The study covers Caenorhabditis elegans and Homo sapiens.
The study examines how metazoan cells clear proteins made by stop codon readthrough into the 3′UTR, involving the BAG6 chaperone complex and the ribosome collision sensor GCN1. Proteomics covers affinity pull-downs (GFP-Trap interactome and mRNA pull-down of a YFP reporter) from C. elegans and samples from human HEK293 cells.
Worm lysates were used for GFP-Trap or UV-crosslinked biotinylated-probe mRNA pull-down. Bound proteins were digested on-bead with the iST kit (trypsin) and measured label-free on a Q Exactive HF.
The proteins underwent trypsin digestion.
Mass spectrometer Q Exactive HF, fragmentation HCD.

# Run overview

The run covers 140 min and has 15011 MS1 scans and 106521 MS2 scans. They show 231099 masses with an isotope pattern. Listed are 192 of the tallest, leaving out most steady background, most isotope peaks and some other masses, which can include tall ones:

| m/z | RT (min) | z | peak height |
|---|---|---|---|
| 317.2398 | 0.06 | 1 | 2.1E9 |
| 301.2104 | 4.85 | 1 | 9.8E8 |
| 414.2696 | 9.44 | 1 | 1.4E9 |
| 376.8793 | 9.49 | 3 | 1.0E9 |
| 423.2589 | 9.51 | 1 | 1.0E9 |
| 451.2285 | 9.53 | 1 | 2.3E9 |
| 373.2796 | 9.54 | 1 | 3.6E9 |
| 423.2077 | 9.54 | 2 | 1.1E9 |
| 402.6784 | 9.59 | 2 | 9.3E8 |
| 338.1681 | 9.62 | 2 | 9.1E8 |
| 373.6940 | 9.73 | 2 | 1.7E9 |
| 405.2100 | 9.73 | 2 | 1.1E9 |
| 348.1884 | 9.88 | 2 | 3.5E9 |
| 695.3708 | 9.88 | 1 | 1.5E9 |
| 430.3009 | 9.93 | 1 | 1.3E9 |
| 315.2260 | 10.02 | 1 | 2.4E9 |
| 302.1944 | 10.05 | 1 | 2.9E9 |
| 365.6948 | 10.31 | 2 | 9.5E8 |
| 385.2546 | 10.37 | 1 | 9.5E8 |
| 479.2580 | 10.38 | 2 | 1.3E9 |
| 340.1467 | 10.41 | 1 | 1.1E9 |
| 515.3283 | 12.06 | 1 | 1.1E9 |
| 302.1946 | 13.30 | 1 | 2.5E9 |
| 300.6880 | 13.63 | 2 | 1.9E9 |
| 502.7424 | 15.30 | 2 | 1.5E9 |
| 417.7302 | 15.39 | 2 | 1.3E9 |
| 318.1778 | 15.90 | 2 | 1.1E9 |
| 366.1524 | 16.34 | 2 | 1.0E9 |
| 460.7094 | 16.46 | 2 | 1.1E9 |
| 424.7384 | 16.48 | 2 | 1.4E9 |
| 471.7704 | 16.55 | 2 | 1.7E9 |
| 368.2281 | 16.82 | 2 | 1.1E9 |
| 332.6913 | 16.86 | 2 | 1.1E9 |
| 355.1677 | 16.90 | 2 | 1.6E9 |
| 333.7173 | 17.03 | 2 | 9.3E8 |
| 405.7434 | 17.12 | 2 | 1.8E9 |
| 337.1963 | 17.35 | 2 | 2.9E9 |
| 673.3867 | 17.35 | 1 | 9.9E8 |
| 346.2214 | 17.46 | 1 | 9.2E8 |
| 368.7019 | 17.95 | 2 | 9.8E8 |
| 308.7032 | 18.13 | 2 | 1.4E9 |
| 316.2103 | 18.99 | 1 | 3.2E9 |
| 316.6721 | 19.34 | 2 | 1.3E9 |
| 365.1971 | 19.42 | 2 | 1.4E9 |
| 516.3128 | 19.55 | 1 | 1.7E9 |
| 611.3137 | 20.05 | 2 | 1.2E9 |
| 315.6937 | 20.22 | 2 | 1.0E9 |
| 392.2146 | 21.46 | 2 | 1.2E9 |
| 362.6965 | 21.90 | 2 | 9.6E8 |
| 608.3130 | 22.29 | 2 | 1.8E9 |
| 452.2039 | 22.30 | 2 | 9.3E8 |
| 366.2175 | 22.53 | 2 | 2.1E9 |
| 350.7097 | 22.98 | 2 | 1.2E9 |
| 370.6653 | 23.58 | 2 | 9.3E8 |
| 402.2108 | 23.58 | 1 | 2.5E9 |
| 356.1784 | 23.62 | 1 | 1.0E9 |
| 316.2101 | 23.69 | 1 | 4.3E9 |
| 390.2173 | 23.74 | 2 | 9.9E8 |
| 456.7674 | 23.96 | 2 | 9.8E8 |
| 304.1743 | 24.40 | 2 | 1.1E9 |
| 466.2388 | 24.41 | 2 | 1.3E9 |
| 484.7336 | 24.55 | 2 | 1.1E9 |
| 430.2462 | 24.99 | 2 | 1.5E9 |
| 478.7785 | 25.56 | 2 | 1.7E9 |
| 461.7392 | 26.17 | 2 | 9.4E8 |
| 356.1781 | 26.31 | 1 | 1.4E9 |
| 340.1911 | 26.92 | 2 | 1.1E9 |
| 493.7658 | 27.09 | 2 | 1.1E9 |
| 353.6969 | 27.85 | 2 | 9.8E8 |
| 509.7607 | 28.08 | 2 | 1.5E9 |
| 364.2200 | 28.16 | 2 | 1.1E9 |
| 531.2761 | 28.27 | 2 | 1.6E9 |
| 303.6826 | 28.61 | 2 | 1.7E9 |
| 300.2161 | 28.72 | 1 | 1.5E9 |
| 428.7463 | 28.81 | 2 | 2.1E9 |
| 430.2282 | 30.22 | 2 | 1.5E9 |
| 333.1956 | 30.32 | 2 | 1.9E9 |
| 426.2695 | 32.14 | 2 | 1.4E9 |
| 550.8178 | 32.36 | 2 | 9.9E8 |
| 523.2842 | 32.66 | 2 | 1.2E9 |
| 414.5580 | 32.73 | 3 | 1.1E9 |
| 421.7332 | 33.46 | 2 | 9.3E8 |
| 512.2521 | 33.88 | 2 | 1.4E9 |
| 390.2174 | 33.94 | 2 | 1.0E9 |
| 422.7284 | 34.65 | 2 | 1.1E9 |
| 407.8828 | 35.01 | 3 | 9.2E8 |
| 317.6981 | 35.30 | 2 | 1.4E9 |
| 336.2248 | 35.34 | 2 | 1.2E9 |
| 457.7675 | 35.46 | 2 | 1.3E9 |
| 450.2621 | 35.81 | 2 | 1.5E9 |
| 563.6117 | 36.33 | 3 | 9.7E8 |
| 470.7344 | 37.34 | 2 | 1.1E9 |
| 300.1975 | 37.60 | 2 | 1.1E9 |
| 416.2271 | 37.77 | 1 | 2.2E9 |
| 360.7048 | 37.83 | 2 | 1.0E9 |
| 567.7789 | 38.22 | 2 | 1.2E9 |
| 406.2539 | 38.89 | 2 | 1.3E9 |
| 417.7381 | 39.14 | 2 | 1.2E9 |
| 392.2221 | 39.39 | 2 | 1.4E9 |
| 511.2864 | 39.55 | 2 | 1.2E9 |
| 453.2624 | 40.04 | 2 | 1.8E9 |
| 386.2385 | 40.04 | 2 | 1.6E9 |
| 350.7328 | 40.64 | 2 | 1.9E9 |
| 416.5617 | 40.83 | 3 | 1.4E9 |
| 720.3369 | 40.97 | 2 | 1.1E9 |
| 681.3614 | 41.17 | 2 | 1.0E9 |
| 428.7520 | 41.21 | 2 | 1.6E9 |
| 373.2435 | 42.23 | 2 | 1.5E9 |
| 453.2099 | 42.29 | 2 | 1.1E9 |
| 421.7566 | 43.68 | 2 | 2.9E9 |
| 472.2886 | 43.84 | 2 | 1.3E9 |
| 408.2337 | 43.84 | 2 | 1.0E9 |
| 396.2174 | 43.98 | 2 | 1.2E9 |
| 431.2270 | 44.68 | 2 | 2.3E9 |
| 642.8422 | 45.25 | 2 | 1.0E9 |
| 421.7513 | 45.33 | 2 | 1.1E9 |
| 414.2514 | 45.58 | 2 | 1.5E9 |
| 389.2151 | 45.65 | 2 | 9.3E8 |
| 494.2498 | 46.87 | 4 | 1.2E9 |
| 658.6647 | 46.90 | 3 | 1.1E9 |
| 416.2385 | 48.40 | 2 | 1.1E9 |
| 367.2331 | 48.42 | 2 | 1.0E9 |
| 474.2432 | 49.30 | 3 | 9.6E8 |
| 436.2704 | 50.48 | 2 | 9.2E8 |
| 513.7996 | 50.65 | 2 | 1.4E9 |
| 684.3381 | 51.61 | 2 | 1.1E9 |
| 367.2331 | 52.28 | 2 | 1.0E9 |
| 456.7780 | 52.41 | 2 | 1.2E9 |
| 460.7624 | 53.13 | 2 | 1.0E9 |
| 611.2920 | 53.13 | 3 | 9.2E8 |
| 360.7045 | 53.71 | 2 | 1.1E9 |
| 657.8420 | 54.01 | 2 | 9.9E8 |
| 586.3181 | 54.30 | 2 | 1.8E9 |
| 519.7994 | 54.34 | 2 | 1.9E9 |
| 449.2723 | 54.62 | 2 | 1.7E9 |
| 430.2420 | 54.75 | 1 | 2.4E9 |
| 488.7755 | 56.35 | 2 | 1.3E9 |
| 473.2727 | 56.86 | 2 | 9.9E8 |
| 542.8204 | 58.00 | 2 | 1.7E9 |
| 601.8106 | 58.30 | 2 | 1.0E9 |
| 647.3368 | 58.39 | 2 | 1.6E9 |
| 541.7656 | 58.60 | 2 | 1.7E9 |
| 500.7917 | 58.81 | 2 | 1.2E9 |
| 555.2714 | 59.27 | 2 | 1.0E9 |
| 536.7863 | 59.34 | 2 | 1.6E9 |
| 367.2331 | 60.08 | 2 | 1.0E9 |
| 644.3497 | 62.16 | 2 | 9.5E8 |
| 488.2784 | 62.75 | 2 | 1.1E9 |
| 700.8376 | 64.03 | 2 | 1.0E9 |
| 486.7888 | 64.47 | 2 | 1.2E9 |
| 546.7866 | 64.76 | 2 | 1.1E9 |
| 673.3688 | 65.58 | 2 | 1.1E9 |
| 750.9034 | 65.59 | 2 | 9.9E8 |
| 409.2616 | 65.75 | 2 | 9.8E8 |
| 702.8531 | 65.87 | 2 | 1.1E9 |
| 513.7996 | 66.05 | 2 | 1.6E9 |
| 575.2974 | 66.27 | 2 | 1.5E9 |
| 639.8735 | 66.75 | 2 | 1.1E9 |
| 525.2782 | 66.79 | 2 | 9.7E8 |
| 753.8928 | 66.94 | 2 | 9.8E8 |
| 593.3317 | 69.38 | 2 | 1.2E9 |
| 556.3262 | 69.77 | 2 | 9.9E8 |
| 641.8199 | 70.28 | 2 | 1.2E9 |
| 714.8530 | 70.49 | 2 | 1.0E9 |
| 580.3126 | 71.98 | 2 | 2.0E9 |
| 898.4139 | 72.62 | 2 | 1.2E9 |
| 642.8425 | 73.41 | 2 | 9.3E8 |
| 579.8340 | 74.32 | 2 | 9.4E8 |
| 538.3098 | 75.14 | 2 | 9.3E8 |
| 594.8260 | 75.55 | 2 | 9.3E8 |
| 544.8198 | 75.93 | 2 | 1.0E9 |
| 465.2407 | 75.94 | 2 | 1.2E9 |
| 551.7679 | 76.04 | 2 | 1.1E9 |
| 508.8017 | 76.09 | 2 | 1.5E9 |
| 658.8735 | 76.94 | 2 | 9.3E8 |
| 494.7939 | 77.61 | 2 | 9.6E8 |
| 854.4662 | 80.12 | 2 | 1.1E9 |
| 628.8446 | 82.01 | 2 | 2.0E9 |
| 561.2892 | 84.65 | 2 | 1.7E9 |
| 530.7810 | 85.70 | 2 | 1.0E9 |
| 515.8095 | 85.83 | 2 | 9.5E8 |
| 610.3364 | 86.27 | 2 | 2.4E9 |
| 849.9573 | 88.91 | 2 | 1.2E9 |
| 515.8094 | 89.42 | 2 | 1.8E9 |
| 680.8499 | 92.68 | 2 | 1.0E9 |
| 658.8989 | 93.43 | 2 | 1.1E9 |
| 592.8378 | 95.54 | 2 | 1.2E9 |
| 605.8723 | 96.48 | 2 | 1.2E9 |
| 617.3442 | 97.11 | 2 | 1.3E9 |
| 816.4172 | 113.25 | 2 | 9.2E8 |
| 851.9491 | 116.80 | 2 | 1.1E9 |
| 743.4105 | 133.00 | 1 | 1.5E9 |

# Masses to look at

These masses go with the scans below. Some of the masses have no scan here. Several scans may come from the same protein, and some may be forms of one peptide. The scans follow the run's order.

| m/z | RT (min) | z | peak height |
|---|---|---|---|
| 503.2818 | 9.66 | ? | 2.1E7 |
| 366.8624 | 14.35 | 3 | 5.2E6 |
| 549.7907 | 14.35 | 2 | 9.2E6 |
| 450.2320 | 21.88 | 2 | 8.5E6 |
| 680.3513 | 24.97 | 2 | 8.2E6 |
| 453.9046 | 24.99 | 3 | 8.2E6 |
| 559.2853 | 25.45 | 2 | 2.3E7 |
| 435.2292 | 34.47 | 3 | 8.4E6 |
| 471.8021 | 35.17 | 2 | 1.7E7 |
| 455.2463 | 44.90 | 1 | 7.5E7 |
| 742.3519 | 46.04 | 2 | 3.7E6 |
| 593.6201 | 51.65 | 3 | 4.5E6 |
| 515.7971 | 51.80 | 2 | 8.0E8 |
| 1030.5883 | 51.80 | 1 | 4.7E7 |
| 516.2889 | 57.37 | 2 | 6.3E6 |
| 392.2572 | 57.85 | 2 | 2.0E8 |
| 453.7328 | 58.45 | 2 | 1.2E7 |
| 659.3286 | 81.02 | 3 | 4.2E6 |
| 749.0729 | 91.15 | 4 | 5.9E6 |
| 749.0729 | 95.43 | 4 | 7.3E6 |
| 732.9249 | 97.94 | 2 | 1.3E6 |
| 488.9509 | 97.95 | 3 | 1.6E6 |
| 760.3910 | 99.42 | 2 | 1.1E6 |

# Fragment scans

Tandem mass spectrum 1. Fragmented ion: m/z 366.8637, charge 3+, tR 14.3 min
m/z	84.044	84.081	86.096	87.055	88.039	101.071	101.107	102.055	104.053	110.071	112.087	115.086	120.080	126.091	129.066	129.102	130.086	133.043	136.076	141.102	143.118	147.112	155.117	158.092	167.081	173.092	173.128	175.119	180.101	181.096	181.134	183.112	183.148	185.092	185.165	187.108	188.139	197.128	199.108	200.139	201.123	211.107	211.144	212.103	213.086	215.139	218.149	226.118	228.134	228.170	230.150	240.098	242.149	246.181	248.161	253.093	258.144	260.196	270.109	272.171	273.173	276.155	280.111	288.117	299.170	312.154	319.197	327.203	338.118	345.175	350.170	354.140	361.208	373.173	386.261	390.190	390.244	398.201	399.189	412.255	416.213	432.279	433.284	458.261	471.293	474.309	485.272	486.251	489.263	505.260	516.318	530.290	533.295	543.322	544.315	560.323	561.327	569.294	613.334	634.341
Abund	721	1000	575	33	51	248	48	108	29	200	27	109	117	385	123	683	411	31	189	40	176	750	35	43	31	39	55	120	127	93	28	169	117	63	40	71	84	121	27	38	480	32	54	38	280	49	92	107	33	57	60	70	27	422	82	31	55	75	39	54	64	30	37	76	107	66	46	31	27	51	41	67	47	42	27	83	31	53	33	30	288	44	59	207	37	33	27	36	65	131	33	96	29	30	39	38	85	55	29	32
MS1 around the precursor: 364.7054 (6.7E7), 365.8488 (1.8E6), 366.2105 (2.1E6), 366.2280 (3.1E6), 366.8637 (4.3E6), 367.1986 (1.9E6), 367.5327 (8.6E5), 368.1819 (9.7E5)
ID: KTDAPQPDVK
How sure: 0.99
Marked peaks: imm. Q-NH3 = 84.044; imm. K-NH3 = 84.081; imm. D = 88.039; imm. Q = 101.071; a1 = 101.107; y1-H2O = 129.102; y1-NH3 = 130.086; y1 = 147.112; b3 2+ = 173.092; y2-H2O = 228.170; b2 = 230.150; y2 = 246.181; int. TDA-H2O = 270.109; int. TDA = 288.117; int. PDV = 312.154; b3 = 345.175; y3 = 361.208; b4-H2O = 398.201; b4-NH3 = 399.189; b4 = 416.213; y4 = 458.261; y5-NH3 = 569.294

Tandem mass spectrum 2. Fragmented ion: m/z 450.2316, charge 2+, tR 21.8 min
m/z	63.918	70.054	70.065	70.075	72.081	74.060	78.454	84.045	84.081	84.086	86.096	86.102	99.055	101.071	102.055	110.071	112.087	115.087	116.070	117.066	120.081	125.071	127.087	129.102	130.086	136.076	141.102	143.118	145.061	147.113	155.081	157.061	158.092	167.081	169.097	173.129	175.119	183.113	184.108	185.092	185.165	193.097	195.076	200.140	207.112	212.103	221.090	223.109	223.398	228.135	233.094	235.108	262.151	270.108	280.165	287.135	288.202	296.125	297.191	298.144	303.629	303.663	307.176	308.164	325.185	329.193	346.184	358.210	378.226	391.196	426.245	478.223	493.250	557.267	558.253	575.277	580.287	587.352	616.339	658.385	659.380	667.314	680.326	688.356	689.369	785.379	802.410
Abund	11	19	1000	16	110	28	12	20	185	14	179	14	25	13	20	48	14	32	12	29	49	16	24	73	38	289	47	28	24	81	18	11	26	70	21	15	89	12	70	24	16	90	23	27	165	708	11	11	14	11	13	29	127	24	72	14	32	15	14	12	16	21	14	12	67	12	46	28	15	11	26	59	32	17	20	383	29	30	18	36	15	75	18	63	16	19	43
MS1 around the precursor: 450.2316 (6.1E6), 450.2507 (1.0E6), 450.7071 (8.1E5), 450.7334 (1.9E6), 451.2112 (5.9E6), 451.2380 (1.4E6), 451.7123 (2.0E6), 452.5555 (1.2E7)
ID: PNLPSESR
How sure: 0.99
Marked peaks: imm. P = 70.065; imm. E-H2O = 84.045; imm. L/I = 86.096; imm. E = 102.055; imm. R-NH3 = 112.087; y1-NH3 = 158.092; int. PS-H2O = 167.081; y1 = 175.119; a2 = 184.108; int. PS = 185.092; b2-NH3 = 195.076; int. NL-CO = 200.140; b2 = 212.103; int. NL = 228.135; y2 = 262.151; a3 = 297.191; b3-H2O = 307.176; b3-NH3 = 308.164; b3 = 325.185; y3 = 391.196; y4 = 478.223; y5-H2O = 557.267; y5-NH3 = 558.253; y5 = 575.277; y6 = 688.356; y7-NH3 = 785.379; y7 = 802.410

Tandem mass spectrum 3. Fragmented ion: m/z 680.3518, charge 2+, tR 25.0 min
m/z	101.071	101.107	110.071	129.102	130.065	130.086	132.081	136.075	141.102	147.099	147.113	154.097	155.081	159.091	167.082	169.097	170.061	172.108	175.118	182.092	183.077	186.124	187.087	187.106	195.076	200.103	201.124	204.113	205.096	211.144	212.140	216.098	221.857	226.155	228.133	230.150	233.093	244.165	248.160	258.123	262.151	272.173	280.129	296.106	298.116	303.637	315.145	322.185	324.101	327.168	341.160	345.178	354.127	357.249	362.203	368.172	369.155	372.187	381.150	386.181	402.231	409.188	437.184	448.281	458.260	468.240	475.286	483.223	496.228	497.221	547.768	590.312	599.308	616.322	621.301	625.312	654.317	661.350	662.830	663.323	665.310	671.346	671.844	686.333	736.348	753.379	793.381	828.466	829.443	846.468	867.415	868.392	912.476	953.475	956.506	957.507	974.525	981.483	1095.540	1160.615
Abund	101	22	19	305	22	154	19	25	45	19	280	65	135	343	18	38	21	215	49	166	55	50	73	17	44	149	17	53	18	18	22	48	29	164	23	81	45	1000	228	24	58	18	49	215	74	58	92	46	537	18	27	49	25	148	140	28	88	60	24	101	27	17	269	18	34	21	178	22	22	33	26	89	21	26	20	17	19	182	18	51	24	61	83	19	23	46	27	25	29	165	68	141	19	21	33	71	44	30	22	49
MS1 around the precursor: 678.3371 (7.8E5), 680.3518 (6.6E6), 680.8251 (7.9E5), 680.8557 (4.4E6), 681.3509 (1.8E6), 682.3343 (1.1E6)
ID: QAWQK(+57.02)ADINTK
How sure: 0.90
Marked peaks: a1 = 101.071; imm. K = 101.107; y1-H2O = 129.102; y1-NH3 = 130.086; y1 = 147.113; imm. W = 159.091; a2 = 172.108; b2-H2O = 182.092; b2-NH3 = 183.077; b2 = 200.103; int. NT = 216.098; int. IN = 228.133; y2-H2O = 230.150; y2 = 248.160; int. AW = 258.123; int. WQ = 315.145; y3-NH3 = 345.178; y3 = 362.203; b3-H2O = 368.172; b3-NH3 = 369.155; int. K(+57.02)AD = 372.187; b3 = 386.181; y4-NH3 = 458.260; y4 = 475.286; b4-H2O = 496.228; b9-H2O 2+ = 547.768; y5 = 590.312; y10 2+ = 616.322; y6 = 661.350; precursor-H2O 2+ = 671.346; precursor-NH3 2+ = 671.844; y7-NH3 = 829.443; y7 = 846.468; b7-H2O = 867.415; b7-NH3 = 868.392; y8-H2O = 956.506; y8-NH3 = 957.507; y8 = 974.525; b8-NH3 = 981.483

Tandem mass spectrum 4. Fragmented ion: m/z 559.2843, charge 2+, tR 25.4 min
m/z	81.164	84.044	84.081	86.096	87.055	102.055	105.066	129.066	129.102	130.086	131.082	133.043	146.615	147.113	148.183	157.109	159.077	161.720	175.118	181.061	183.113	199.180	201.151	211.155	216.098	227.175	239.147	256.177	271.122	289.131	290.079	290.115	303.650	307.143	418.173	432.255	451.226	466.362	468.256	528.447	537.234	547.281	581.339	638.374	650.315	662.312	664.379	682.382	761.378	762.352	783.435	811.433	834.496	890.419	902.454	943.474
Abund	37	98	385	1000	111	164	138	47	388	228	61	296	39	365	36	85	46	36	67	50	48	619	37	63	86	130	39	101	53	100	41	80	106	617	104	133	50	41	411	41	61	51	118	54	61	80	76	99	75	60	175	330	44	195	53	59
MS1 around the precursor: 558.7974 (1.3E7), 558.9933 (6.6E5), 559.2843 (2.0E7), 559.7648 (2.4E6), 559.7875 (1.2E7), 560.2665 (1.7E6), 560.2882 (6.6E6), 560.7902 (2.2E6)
ID: RVPDITEC(+57.02)K
How sure: 0.99
Marked peaks: imm. E-H2O = 84.044; imm. K-NH3 = 84.081; imm. L/I = 86.096; imm. E = 102.055; y1-H2O = 129.102; y1-NH3 = 130.086; imm. C(cam) = 133.043; y1 = 147.113; b2-NH3 = 239.147; b2 = 256.177; y2-H2O = 289.131; int. EC(+57.02) = 290.079; y2-NH3 = 290.115; y2 = 307.143; y3-H2O = 418.173; b4-NH3 = 451.226; b4 = 468.256; y4 = 537.234; b5 = 581.339; y5 = 650.315; b6-H2O = 664.379; b6 = 682.382; a7 = 783.435; b7 = 811.433
Further peaks fit a co-eluting peptide: LIEVDDERK (2+), giving b2 = 227.175; y3 = 432.255; y4 = 547.281; y5 = 662.312; y6 = 761.378; y7 = 890.419

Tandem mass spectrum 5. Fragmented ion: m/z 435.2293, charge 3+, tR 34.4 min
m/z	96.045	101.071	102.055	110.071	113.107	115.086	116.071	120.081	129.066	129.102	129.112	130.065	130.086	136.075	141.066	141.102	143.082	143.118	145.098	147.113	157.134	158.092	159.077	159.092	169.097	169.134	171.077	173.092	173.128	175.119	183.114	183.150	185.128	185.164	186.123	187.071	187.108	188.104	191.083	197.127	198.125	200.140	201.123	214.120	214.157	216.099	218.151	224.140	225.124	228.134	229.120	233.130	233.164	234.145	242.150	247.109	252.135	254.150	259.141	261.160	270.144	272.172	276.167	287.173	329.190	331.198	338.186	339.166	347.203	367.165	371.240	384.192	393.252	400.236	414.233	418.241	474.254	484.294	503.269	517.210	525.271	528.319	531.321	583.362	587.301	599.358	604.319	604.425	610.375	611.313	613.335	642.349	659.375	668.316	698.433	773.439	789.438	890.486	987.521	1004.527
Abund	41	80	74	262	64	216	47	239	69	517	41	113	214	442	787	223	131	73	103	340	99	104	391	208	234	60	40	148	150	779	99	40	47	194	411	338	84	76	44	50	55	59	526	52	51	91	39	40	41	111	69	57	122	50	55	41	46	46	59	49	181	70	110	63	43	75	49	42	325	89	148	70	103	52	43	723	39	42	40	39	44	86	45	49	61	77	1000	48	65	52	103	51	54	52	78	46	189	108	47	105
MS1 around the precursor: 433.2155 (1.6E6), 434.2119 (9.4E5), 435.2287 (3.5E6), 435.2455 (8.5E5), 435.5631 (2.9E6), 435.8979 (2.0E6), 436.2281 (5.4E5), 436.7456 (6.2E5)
ID: ADINTK(+57.02)WAATR
How sure: 0.90
Marked peaks: imm. R = 129.112; y1-NH3 = 158.092; a2 = 159.077; imm. W = 159.092; y1 = 175.119; b2 = 187.071; y2-NH3 = 259.141; y2 = 276.167; y3-H2O = 329.190; y3 = 347.203; y4 = 418.241; y5 = 604.319; y6 = 789.438; y7 = 890.486; y8 = 1004.527

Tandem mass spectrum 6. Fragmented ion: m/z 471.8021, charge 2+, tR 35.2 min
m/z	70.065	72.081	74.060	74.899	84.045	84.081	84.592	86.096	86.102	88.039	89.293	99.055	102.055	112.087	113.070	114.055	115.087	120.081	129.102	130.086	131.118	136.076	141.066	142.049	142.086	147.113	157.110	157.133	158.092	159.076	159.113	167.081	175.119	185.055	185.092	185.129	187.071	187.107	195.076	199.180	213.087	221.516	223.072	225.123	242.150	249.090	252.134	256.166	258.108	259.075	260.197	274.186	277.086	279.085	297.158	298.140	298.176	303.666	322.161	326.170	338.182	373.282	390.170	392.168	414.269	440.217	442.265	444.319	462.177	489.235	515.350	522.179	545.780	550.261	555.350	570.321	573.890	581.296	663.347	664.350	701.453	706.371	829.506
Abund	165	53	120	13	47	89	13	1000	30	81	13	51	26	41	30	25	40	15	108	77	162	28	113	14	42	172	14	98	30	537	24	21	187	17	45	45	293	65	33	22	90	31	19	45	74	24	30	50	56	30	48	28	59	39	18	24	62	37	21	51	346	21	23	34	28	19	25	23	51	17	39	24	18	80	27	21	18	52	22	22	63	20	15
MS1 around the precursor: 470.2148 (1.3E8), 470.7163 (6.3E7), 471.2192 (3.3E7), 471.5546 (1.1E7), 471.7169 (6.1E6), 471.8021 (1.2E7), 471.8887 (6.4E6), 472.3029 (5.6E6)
ID: LQK(+58.01)AALLK
How sure: 0.75
Marked peaks: imm. Q-NH3 = 84.045; imm. K-NH3 = 84.081; imm. L/I = 86.096; y1-H2O = 129.102; y1-NH3 = 130.086; y1 = 147.113; b2-NH3 = 225.123; b2 = 242.150; int. AAL = 256.166; y2 = 260.197; y3 = 373.282; int. K(+58.01)AAL = 442.265; y4 = 444.319; y5 = 515.350; b5 = 570.321; y6 = 701.453; y7 = 829.506

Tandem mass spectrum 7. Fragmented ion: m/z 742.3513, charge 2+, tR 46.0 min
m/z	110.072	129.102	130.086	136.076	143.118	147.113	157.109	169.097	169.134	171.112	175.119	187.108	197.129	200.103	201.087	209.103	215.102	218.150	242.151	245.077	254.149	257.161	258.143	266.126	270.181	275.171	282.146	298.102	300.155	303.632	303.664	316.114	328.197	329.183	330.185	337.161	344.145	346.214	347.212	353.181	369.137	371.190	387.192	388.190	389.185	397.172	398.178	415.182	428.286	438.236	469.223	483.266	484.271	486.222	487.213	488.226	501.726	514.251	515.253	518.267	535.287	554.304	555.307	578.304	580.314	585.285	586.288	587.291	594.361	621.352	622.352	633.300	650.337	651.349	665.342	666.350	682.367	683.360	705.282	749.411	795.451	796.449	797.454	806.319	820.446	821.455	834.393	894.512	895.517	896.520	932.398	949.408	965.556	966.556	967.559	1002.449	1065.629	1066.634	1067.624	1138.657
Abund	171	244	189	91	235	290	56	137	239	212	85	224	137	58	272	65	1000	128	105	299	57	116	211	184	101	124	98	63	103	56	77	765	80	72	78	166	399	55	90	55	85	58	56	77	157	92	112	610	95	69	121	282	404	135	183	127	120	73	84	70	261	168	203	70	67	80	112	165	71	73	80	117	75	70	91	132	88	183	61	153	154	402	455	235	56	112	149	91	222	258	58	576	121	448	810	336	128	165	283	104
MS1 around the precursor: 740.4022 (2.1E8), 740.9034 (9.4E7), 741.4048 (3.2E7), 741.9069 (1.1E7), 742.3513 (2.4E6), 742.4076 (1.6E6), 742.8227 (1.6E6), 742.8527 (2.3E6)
ID: RNWYVDDPYQK
How sure: 0.90
Marked peaks: y1-H2O = 129.102; y1-NH3 = 130.086; imm. Y = 136.076; y1 = 147.113; y2-H2O = 257.161; y2-NH3 = 258.143; y2 = 275.171; y3 = 438.236; y4-NH3 = 518.267; y4 = 535.287; b6 = 834.393; b7-NH3 = 932.398; b7 = 949.408

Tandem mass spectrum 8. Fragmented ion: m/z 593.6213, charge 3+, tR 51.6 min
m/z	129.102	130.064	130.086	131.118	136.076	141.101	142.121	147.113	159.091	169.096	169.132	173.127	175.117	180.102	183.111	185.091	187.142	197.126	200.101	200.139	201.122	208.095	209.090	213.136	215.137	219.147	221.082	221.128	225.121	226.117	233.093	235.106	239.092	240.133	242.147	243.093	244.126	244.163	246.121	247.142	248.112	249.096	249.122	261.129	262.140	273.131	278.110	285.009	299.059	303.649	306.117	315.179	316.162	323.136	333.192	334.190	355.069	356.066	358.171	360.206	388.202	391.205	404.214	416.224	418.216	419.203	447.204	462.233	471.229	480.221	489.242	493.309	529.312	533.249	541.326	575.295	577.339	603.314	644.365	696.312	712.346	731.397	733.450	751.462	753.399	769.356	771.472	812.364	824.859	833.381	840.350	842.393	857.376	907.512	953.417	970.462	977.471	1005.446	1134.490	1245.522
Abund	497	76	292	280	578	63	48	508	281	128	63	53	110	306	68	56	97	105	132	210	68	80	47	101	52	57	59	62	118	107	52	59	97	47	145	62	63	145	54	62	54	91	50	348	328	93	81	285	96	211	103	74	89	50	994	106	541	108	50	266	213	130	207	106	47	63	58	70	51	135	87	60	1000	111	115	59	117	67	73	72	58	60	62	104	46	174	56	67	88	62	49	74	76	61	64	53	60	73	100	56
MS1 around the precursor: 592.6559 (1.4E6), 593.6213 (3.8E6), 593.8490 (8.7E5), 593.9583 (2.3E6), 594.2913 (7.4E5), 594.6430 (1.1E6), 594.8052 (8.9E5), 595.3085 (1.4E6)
ID: LQDNVREDLYEAADK
How sure: 0.99
Marked peaks: y1-H2O = 129.102; y1-NH3 = 130.086; imm. Y = 136.076; y1 = 147.113; b2-NH3 = 225.121; b2 = 242.147; y2-H2O = 244.126; y2 = 262.140; y4 = 404.214; b4 = 471.229; y5 = 533.249; y6 = 696.312; y13 2+ = 769.356; y14 2+ = 833.381; b8-NH3 = 953.417; b8 = 970.462

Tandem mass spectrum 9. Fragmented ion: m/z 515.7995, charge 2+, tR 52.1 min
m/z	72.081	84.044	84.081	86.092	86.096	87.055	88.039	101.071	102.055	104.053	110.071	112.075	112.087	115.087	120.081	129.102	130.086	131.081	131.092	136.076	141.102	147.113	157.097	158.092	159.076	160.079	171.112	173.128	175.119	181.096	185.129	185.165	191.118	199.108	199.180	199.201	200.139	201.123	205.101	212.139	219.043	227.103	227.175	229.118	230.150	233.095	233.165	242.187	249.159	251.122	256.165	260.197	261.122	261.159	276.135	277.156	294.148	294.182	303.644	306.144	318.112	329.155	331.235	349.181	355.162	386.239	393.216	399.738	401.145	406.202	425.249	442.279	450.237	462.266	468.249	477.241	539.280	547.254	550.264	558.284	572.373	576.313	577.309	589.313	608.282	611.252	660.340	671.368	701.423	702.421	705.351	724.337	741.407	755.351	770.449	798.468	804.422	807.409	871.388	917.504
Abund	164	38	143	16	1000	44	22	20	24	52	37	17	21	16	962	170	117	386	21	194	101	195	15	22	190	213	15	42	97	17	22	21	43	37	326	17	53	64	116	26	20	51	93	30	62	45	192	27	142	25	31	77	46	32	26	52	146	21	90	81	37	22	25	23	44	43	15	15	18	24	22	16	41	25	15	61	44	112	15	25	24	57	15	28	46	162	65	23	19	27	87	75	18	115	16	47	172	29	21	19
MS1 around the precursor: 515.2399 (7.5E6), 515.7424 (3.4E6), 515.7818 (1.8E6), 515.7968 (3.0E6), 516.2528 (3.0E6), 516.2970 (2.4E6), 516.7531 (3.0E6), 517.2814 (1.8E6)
ID: LIVENLSSR
How sure: 0.99
Marked peaks: imm. V = 72.081; imm. E-H2O = 84.044; imm. L/I = 86.096; imm. N = 87.055; imm. E = 102.055; imm. R-NH3 = 112.087; y1-NH3 = 158.092; y1 = 175.119; a2 = 199.180; b2 = 227.175; y3 = 349.181; y4 = 462.266; y5 = 576.313; y6 = 705.351; y7 = 804.422; y8 = 917.504

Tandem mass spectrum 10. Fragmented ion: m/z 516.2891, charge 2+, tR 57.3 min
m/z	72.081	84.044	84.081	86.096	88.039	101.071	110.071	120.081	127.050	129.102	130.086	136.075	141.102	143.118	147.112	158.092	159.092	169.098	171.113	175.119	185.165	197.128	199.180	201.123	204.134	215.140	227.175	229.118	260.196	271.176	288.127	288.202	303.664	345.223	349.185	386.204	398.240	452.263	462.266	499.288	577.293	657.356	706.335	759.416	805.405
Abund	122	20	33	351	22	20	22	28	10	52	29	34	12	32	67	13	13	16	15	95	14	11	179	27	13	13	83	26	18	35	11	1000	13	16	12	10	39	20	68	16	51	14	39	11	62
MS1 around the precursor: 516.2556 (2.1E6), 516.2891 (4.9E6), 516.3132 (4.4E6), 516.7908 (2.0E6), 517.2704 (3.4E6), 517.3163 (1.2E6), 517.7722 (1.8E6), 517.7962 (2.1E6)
Compared with scan 9, the neutral mass is about 0.98 Da heavier. The peaks in common include that scan's b2, y1, y3 and y4. Moved by the same mass: that scan's y5 to 577.293, y6 to 706.335, y7 to 805.405.
ID: LIVEN(+0.98)LSSR
How sure: 0.99
Marked peaks: imm. V = 72.081; imm. E-H2O = 84.044; imm. L/I = 86.096; y1-NH3 = 158.092; y1 = 175.119; a2 = 199.180; b2 = 227.175; y3 = 349.185; y4 = 462.266; y5 = 577.293; y6 = 706.335; y7 = 805.405

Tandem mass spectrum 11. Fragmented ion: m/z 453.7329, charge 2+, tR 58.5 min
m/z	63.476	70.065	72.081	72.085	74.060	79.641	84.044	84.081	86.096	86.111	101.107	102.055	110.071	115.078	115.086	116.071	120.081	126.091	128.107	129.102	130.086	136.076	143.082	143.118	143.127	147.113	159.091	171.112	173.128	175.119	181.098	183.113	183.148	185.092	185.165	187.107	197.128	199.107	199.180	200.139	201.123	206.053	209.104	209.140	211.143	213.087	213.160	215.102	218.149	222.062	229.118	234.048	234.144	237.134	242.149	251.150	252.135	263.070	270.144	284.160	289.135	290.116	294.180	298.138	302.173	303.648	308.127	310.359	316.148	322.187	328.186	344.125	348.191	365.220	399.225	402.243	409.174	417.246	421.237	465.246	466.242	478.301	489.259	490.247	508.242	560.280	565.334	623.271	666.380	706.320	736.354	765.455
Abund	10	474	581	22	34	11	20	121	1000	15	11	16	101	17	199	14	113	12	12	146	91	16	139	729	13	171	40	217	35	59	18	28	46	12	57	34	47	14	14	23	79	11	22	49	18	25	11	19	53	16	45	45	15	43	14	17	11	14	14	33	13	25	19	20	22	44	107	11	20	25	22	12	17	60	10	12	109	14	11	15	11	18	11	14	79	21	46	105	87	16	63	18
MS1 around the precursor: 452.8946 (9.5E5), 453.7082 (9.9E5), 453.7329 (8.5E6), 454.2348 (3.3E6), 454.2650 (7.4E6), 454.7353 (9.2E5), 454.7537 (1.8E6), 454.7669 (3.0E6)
ID: GIIDDVM(+15.99)K
How sure: 0.90
Marked peaks: imm. V = 72.081; imm. K-NH3 = 84.081; imm. L/I = 86.096; imm. K = 101.107; y1-H2O = 129.102; y1-NH3 = 130.086; a2 = 143.118; y1 = 147.113; b2 = 171.112; int. DV-CO = 187.107; int. ID-CO = 201.123; int. DV = 215.102; int. ID = 229.118; b4 = 399.225; y4 = 508.242; y5 = 623.271; y6 = 736.354

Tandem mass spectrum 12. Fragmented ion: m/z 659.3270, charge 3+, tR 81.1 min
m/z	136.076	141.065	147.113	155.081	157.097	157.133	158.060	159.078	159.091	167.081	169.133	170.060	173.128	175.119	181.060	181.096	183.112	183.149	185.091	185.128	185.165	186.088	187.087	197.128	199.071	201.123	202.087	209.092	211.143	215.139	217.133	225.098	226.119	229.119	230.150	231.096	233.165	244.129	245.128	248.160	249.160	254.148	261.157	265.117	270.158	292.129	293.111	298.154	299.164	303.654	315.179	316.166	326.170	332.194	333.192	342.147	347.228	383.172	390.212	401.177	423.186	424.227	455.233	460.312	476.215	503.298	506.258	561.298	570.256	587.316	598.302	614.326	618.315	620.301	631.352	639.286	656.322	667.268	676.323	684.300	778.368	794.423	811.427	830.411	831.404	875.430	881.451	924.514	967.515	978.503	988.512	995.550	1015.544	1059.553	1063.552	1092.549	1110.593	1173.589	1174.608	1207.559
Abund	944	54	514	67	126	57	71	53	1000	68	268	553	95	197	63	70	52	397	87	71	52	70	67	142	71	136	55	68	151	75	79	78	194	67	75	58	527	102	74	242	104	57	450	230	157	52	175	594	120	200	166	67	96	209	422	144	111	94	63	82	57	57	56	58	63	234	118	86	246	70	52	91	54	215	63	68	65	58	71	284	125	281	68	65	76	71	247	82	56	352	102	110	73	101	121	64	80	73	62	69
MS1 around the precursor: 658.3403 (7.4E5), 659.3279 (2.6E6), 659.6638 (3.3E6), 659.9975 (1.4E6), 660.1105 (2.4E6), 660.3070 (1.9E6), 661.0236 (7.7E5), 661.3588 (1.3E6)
ID: WKPPM(+15.99)IDNPSYQGIWK
How sure: 0.99
Marked peaks: imm. Y = 136.076; y1 = 147.113; imm. W = 159.091; b2-NH3 = 298.154; b2 = 315.179; y2-NH3 = 316.166; y2 = 333.192; int. PPM(+15.99) = 342.147; int. PPM(+15.99)I = 455.233; int. PSYQ = 476.215; y4 = 503.298; int. PPM(+15.99)ID = 570.256; y5-NH3 = 614.326; y5 = 631.352; b5 = 656.322; int. PPM(+15.99)IDN = 684.300; y6 = 794.423; y14 2+ = 831.404; y7 = 881.451; y8 = 978.503; y9 = 1092.549

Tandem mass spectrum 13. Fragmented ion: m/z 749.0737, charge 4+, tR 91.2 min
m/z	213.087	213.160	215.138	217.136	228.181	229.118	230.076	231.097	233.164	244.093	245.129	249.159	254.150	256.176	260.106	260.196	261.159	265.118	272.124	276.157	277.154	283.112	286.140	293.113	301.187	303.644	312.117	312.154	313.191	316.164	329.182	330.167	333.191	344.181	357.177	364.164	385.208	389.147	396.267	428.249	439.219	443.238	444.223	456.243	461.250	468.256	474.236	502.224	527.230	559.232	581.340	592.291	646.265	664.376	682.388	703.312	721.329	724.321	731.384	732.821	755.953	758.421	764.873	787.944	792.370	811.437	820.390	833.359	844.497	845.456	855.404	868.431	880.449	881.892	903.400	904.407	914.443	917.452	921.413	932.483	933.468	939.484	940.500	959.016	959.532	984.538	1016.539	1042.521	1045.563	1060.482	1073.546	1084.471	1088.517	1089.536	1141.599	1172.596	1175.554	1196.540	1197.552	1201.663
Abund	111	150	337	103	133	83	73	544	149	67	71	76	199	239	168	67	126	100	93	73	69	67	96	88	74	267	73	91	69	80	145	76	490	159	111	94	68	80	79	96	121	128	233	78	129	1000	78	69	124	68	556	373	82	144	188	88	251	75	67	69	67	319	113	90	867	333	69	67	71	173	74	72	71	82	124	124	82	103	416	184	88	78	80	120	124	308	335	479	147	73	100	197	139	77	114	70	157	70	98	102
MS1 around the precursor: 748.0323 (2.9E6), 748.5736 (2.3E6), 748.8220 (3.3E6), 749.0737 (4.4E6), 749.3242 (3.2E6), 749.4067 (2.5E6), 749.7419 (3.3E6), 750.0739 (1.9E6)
Relative to scan 4, the neutral mass is about 1875.71 Da heavier. Shared peaks include scan 4's b2, b4, b5, b6 and b7.
ID: RVPDITECKEEDIMCM(+15.99)YEAEMQWK
How sure: 0.90
Other possibilities: RVPDITECKEEDIM(+15.99)CMYEAEMQWK (0.10)
Marked peaks, taking the likeliest candidate: int. PD = 213.087; int. IT = 215.138; a2 = 228.181; int. DI = 229.118; int. TE = 231.097; b2 = 256.176; int. MQ = 260.106; int. YE-CO = 265.118; int. YE = 293.113; int. VPD = 312.154; y2-NH3 = 316.164; int. DIT = 330.167; y2 = 333.191; int. ITE = 344.181; int. EMQ = 389.147; y3-H2O = 443.238; y3-NH3 = 444.223; y3 = 461.250; b4 = 468.256; b5 = 581.340; y4 = 592.291; b6-H2O = 664.376; b6 = 682.388; y5 = 721.329; b13 2+ = 764.873; y6 = 792.370; b7 = 811.437; b15 2+ = 881.892; y7-H2O = 903.400; y7-H2O 13C = 904.407; b8 = 914.443; y7 = 921.413; y8 = 1084.471

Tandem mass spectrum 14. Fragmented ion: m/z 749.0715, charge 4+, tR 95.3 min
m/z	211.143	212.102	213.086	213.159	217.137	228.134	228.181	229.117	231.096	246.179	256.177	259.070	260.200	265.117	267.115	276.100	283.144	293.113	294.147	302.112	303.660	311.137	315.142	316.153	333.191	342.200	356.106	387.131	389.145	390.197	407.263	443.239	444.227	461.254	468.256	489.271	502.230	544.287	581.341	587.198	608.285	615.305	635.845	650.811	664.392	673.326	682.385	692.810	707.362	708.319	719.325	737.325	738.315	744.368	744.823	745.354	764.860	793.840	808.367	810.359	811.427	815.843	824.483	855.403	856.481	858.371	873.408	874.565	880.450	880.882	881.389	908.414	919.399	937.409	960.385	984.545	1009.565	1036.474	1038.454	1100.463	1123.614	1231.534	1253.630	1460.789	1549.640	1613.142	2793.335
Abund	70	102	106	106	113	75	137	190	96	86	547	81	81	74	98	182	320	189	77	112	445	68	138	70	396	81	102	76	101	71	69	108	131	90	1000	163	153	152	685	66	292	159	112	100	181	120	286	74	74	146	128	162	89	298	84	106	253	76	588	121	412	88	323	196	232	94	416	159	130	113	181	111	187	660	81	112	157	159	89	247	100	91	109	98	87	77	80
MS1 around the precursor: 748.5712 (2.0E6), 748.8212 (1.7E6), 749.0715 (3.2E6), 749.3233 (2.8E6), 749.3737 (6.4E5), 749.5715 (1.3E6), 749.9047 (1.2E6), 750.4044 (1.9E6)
The same precursor as scan 13, but 4 min later. A modification may sit on another residue here, which would move the fragments between the two sites. Shared peaks include scan 13's b2, b4, b5, b6, b7, b13 2+, y2 and y3.
ID: RVPDITECKEEDIMCMYEAEM(+15.99)QWK
How sure: 0.99
Marked peaks: int. PD = 213.086; a2 = 228.181; int. DI = 229.117; int. TE = 231.096; b2 = 256.177; int. YE-CO = 265.117; int. M(+15.99)Q = 276.100; int. YE = 293.113; int. QW = 315.142; y2 = 333.191; y3-H2O = 443.239; y3-NH3 = 444.227; y3 = 461.254; b4 = 468.256; y4-CH4SO = 544.287; b5 = 581.341; y4 = 608.285; b11 2+ = 650.811; y5-CH4SO = 673.326; b6 = 682.385; b12 2+ = 708.319; y5-H2O = 719.325; y5 = 737.325; y6-CH4SO = 744.368; precursor-NH3 4+ = 744.823; b13 2+ = 764.860; y6 = 808.367; b7 = 811.427; y7-CH4SO = 873.408; y7-H2O = 919.399; y7 = 937.409; y8-CH4SO = 1036.474; y8 = 1100.463

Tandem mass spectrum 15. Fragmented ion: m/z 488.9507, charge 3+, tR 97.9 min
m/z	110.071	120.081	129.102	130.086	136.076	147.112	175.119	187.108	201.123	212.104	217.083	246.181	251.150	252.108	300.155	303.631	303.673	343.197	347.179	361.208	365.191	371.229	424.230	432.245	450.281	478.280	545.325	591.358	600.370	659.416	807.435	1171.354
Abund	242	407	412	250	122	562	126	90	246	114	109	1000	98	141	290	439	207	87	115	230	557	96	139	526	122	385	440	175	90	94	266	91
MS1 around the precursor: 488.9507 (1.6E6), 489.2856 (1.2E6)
ID: LNHLLTDILADVK
How sure: 0.99
Marked peaks: imm. H = 110.071; y1-H2O = 129.102; y1-NH3 = 130.086; y1 = 147.112; int. TD = 217.083; y2 = 246.181; int. HL = 251.150; int. NH = 252.108; int. LAD = 300.155; y3-H2O = 343.197; b3-H2O = 347.179; y3 = 361.208; b3 = 365.191; y4 = 432.245; a4 = 450.281; b4 = 478.280; y5 = 545.325; b5 = 591.358; b7 = 807.435

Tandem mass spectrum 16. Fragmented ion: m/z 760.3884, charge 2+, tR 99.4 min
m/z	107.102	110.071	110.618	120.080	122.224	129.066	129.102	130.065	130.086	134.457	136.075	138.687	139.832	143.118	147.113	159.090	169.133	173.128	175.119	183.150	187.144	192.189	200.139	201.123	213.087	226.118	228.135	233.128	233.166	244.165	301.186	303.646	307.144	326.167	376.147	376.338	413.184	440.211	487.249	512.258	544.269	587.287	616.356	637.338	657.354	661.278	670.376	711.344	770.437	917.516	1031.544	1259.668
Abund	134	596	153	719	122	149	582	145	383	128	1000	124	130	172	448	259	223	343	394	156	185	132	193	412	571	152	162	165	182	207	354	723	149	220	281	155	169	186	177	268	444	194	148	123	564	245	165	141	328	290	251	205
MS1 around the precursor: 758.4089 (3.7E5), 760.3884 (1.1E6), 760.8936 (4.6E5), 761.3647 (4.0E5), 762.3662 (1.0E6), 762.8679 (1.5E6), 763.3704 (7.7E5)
ID: YPDLNFIIGGEGPK
How sure: 0.99
Marked peaks: imm. F = 120.080; y1-H2O = 129.102; y1-NH3 = 130.086; imm. Y = 136.075; y1 = 147.113; int. LN-CO = 200.139; int. PD = 213.087; int. LN = 228.135; a2 = 233.128; y2 = 244.165; y3 = 301.186; int. PDL = 326.167; b3 = 376.147; int. PDLN = 440.211; y5 = 487.249; y6 = 544.269; y7 = 657.354; y8 = 770.437; y9 = 917.516; y10 = 1031.544; y12 = 1259.668

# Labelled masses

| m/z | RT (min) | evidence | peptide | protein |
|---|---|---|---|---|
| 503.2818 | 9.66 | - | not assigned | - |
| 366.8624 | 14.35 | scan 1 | KTDAPQPDVK | CANX |
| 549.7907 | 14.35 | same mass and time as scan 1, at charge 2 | KTDAPQPDVK | CANX |
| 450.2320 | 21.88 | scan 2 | PNLPSESR | SRSF4 |
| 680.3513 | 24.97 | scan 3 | QAWQK(+57.02)ADINTK | RPL14 |
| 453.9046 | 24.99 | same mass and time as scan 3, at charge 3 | QAWQK(+57.02)ADINTK | RPL14 |
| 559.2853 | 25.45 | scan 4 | RVPDITEC(+57.02)K | NDUFB10 |
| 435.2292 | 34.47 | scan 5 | ADINTK(+57.02)WAATR | RPL14 |
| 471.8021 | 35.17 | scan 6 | LQK(+58.01)AALLK (uncertain) | RPL14, if the peptide is right |
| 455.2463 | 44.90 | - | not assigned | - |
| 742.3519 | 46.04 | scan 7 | RNWYVDDPYQK | MRPL35 |
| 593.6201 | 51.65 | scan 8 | LQDNVREDLYEAADK | PTGES2 |
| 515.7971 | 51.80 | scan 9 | LIVENLSSR | SRSF4 (or a close relative) |
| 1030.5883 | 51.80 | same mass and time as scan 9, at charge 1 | LIVENLSSR | SRSF4 (or a close relative) |
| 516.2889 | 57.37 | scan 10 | LIVEN(+0.98)LSSR | SRSF4 (or a close relative) |
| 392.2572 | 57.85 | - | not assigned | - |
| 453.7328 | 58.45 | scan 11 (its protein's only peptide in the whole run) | GIIDDVM(+15.99)K | CEP76 (rests on one peptide) |
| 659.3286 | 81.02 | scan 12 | WKPPM(+15.99)IDNPSYQGIWK | CANX |
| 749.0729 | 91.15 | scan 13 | RVPDITECKEEDIMCM(+15.99)YEAEMQWK (site uncertain) | NDUFB10 |
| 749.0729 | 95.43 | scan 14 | RVPDITECKEEDIMCMYEAEM(+15.99)QWK | NDUFB10 |
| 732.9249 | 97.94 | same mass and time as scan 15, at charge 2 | LNHLLTDILADVK | HAUS3 |
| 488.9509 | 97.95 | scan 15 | LNHLLTDILADVK | HAUS3 |
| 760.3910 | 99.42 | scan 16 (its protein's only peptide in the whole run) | YPDLNFIIGGEGPK | PIGA (rests on one peptide) |

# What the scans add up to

- Scans 1 and 12: 2 peptides of Calnexin (CANX, P27824, Homo sapiens). These scans cover residues 383-398 and 516-525 of its 592 residues.
- Scans 2, 9 and 10: 2 peptides of Serine/arginine-rich splicing factor 4 (SRSF4, Q08170, Homo sapiens). These scans cover residues 106-114 and 452-459 of its 494 residues. 1 of the peptides could also come from a close relative.
- Scans 3 and 5: 2 peptides of Large ribosomal subunit protein eL14 (RPL14, P50914, Homo sapiens). These scans cover residues 75-90 of its 215 residues. Scan 6 may belong here too.
- Scans 4, 13 and 14: 2 peptides of NADH dehydrogenase [ubiquinone] 1 beta subcomplex subunit 10 (NDUFB10, O96000, Homo sapiens). These scans cover residues 64-87 of its 172 residues.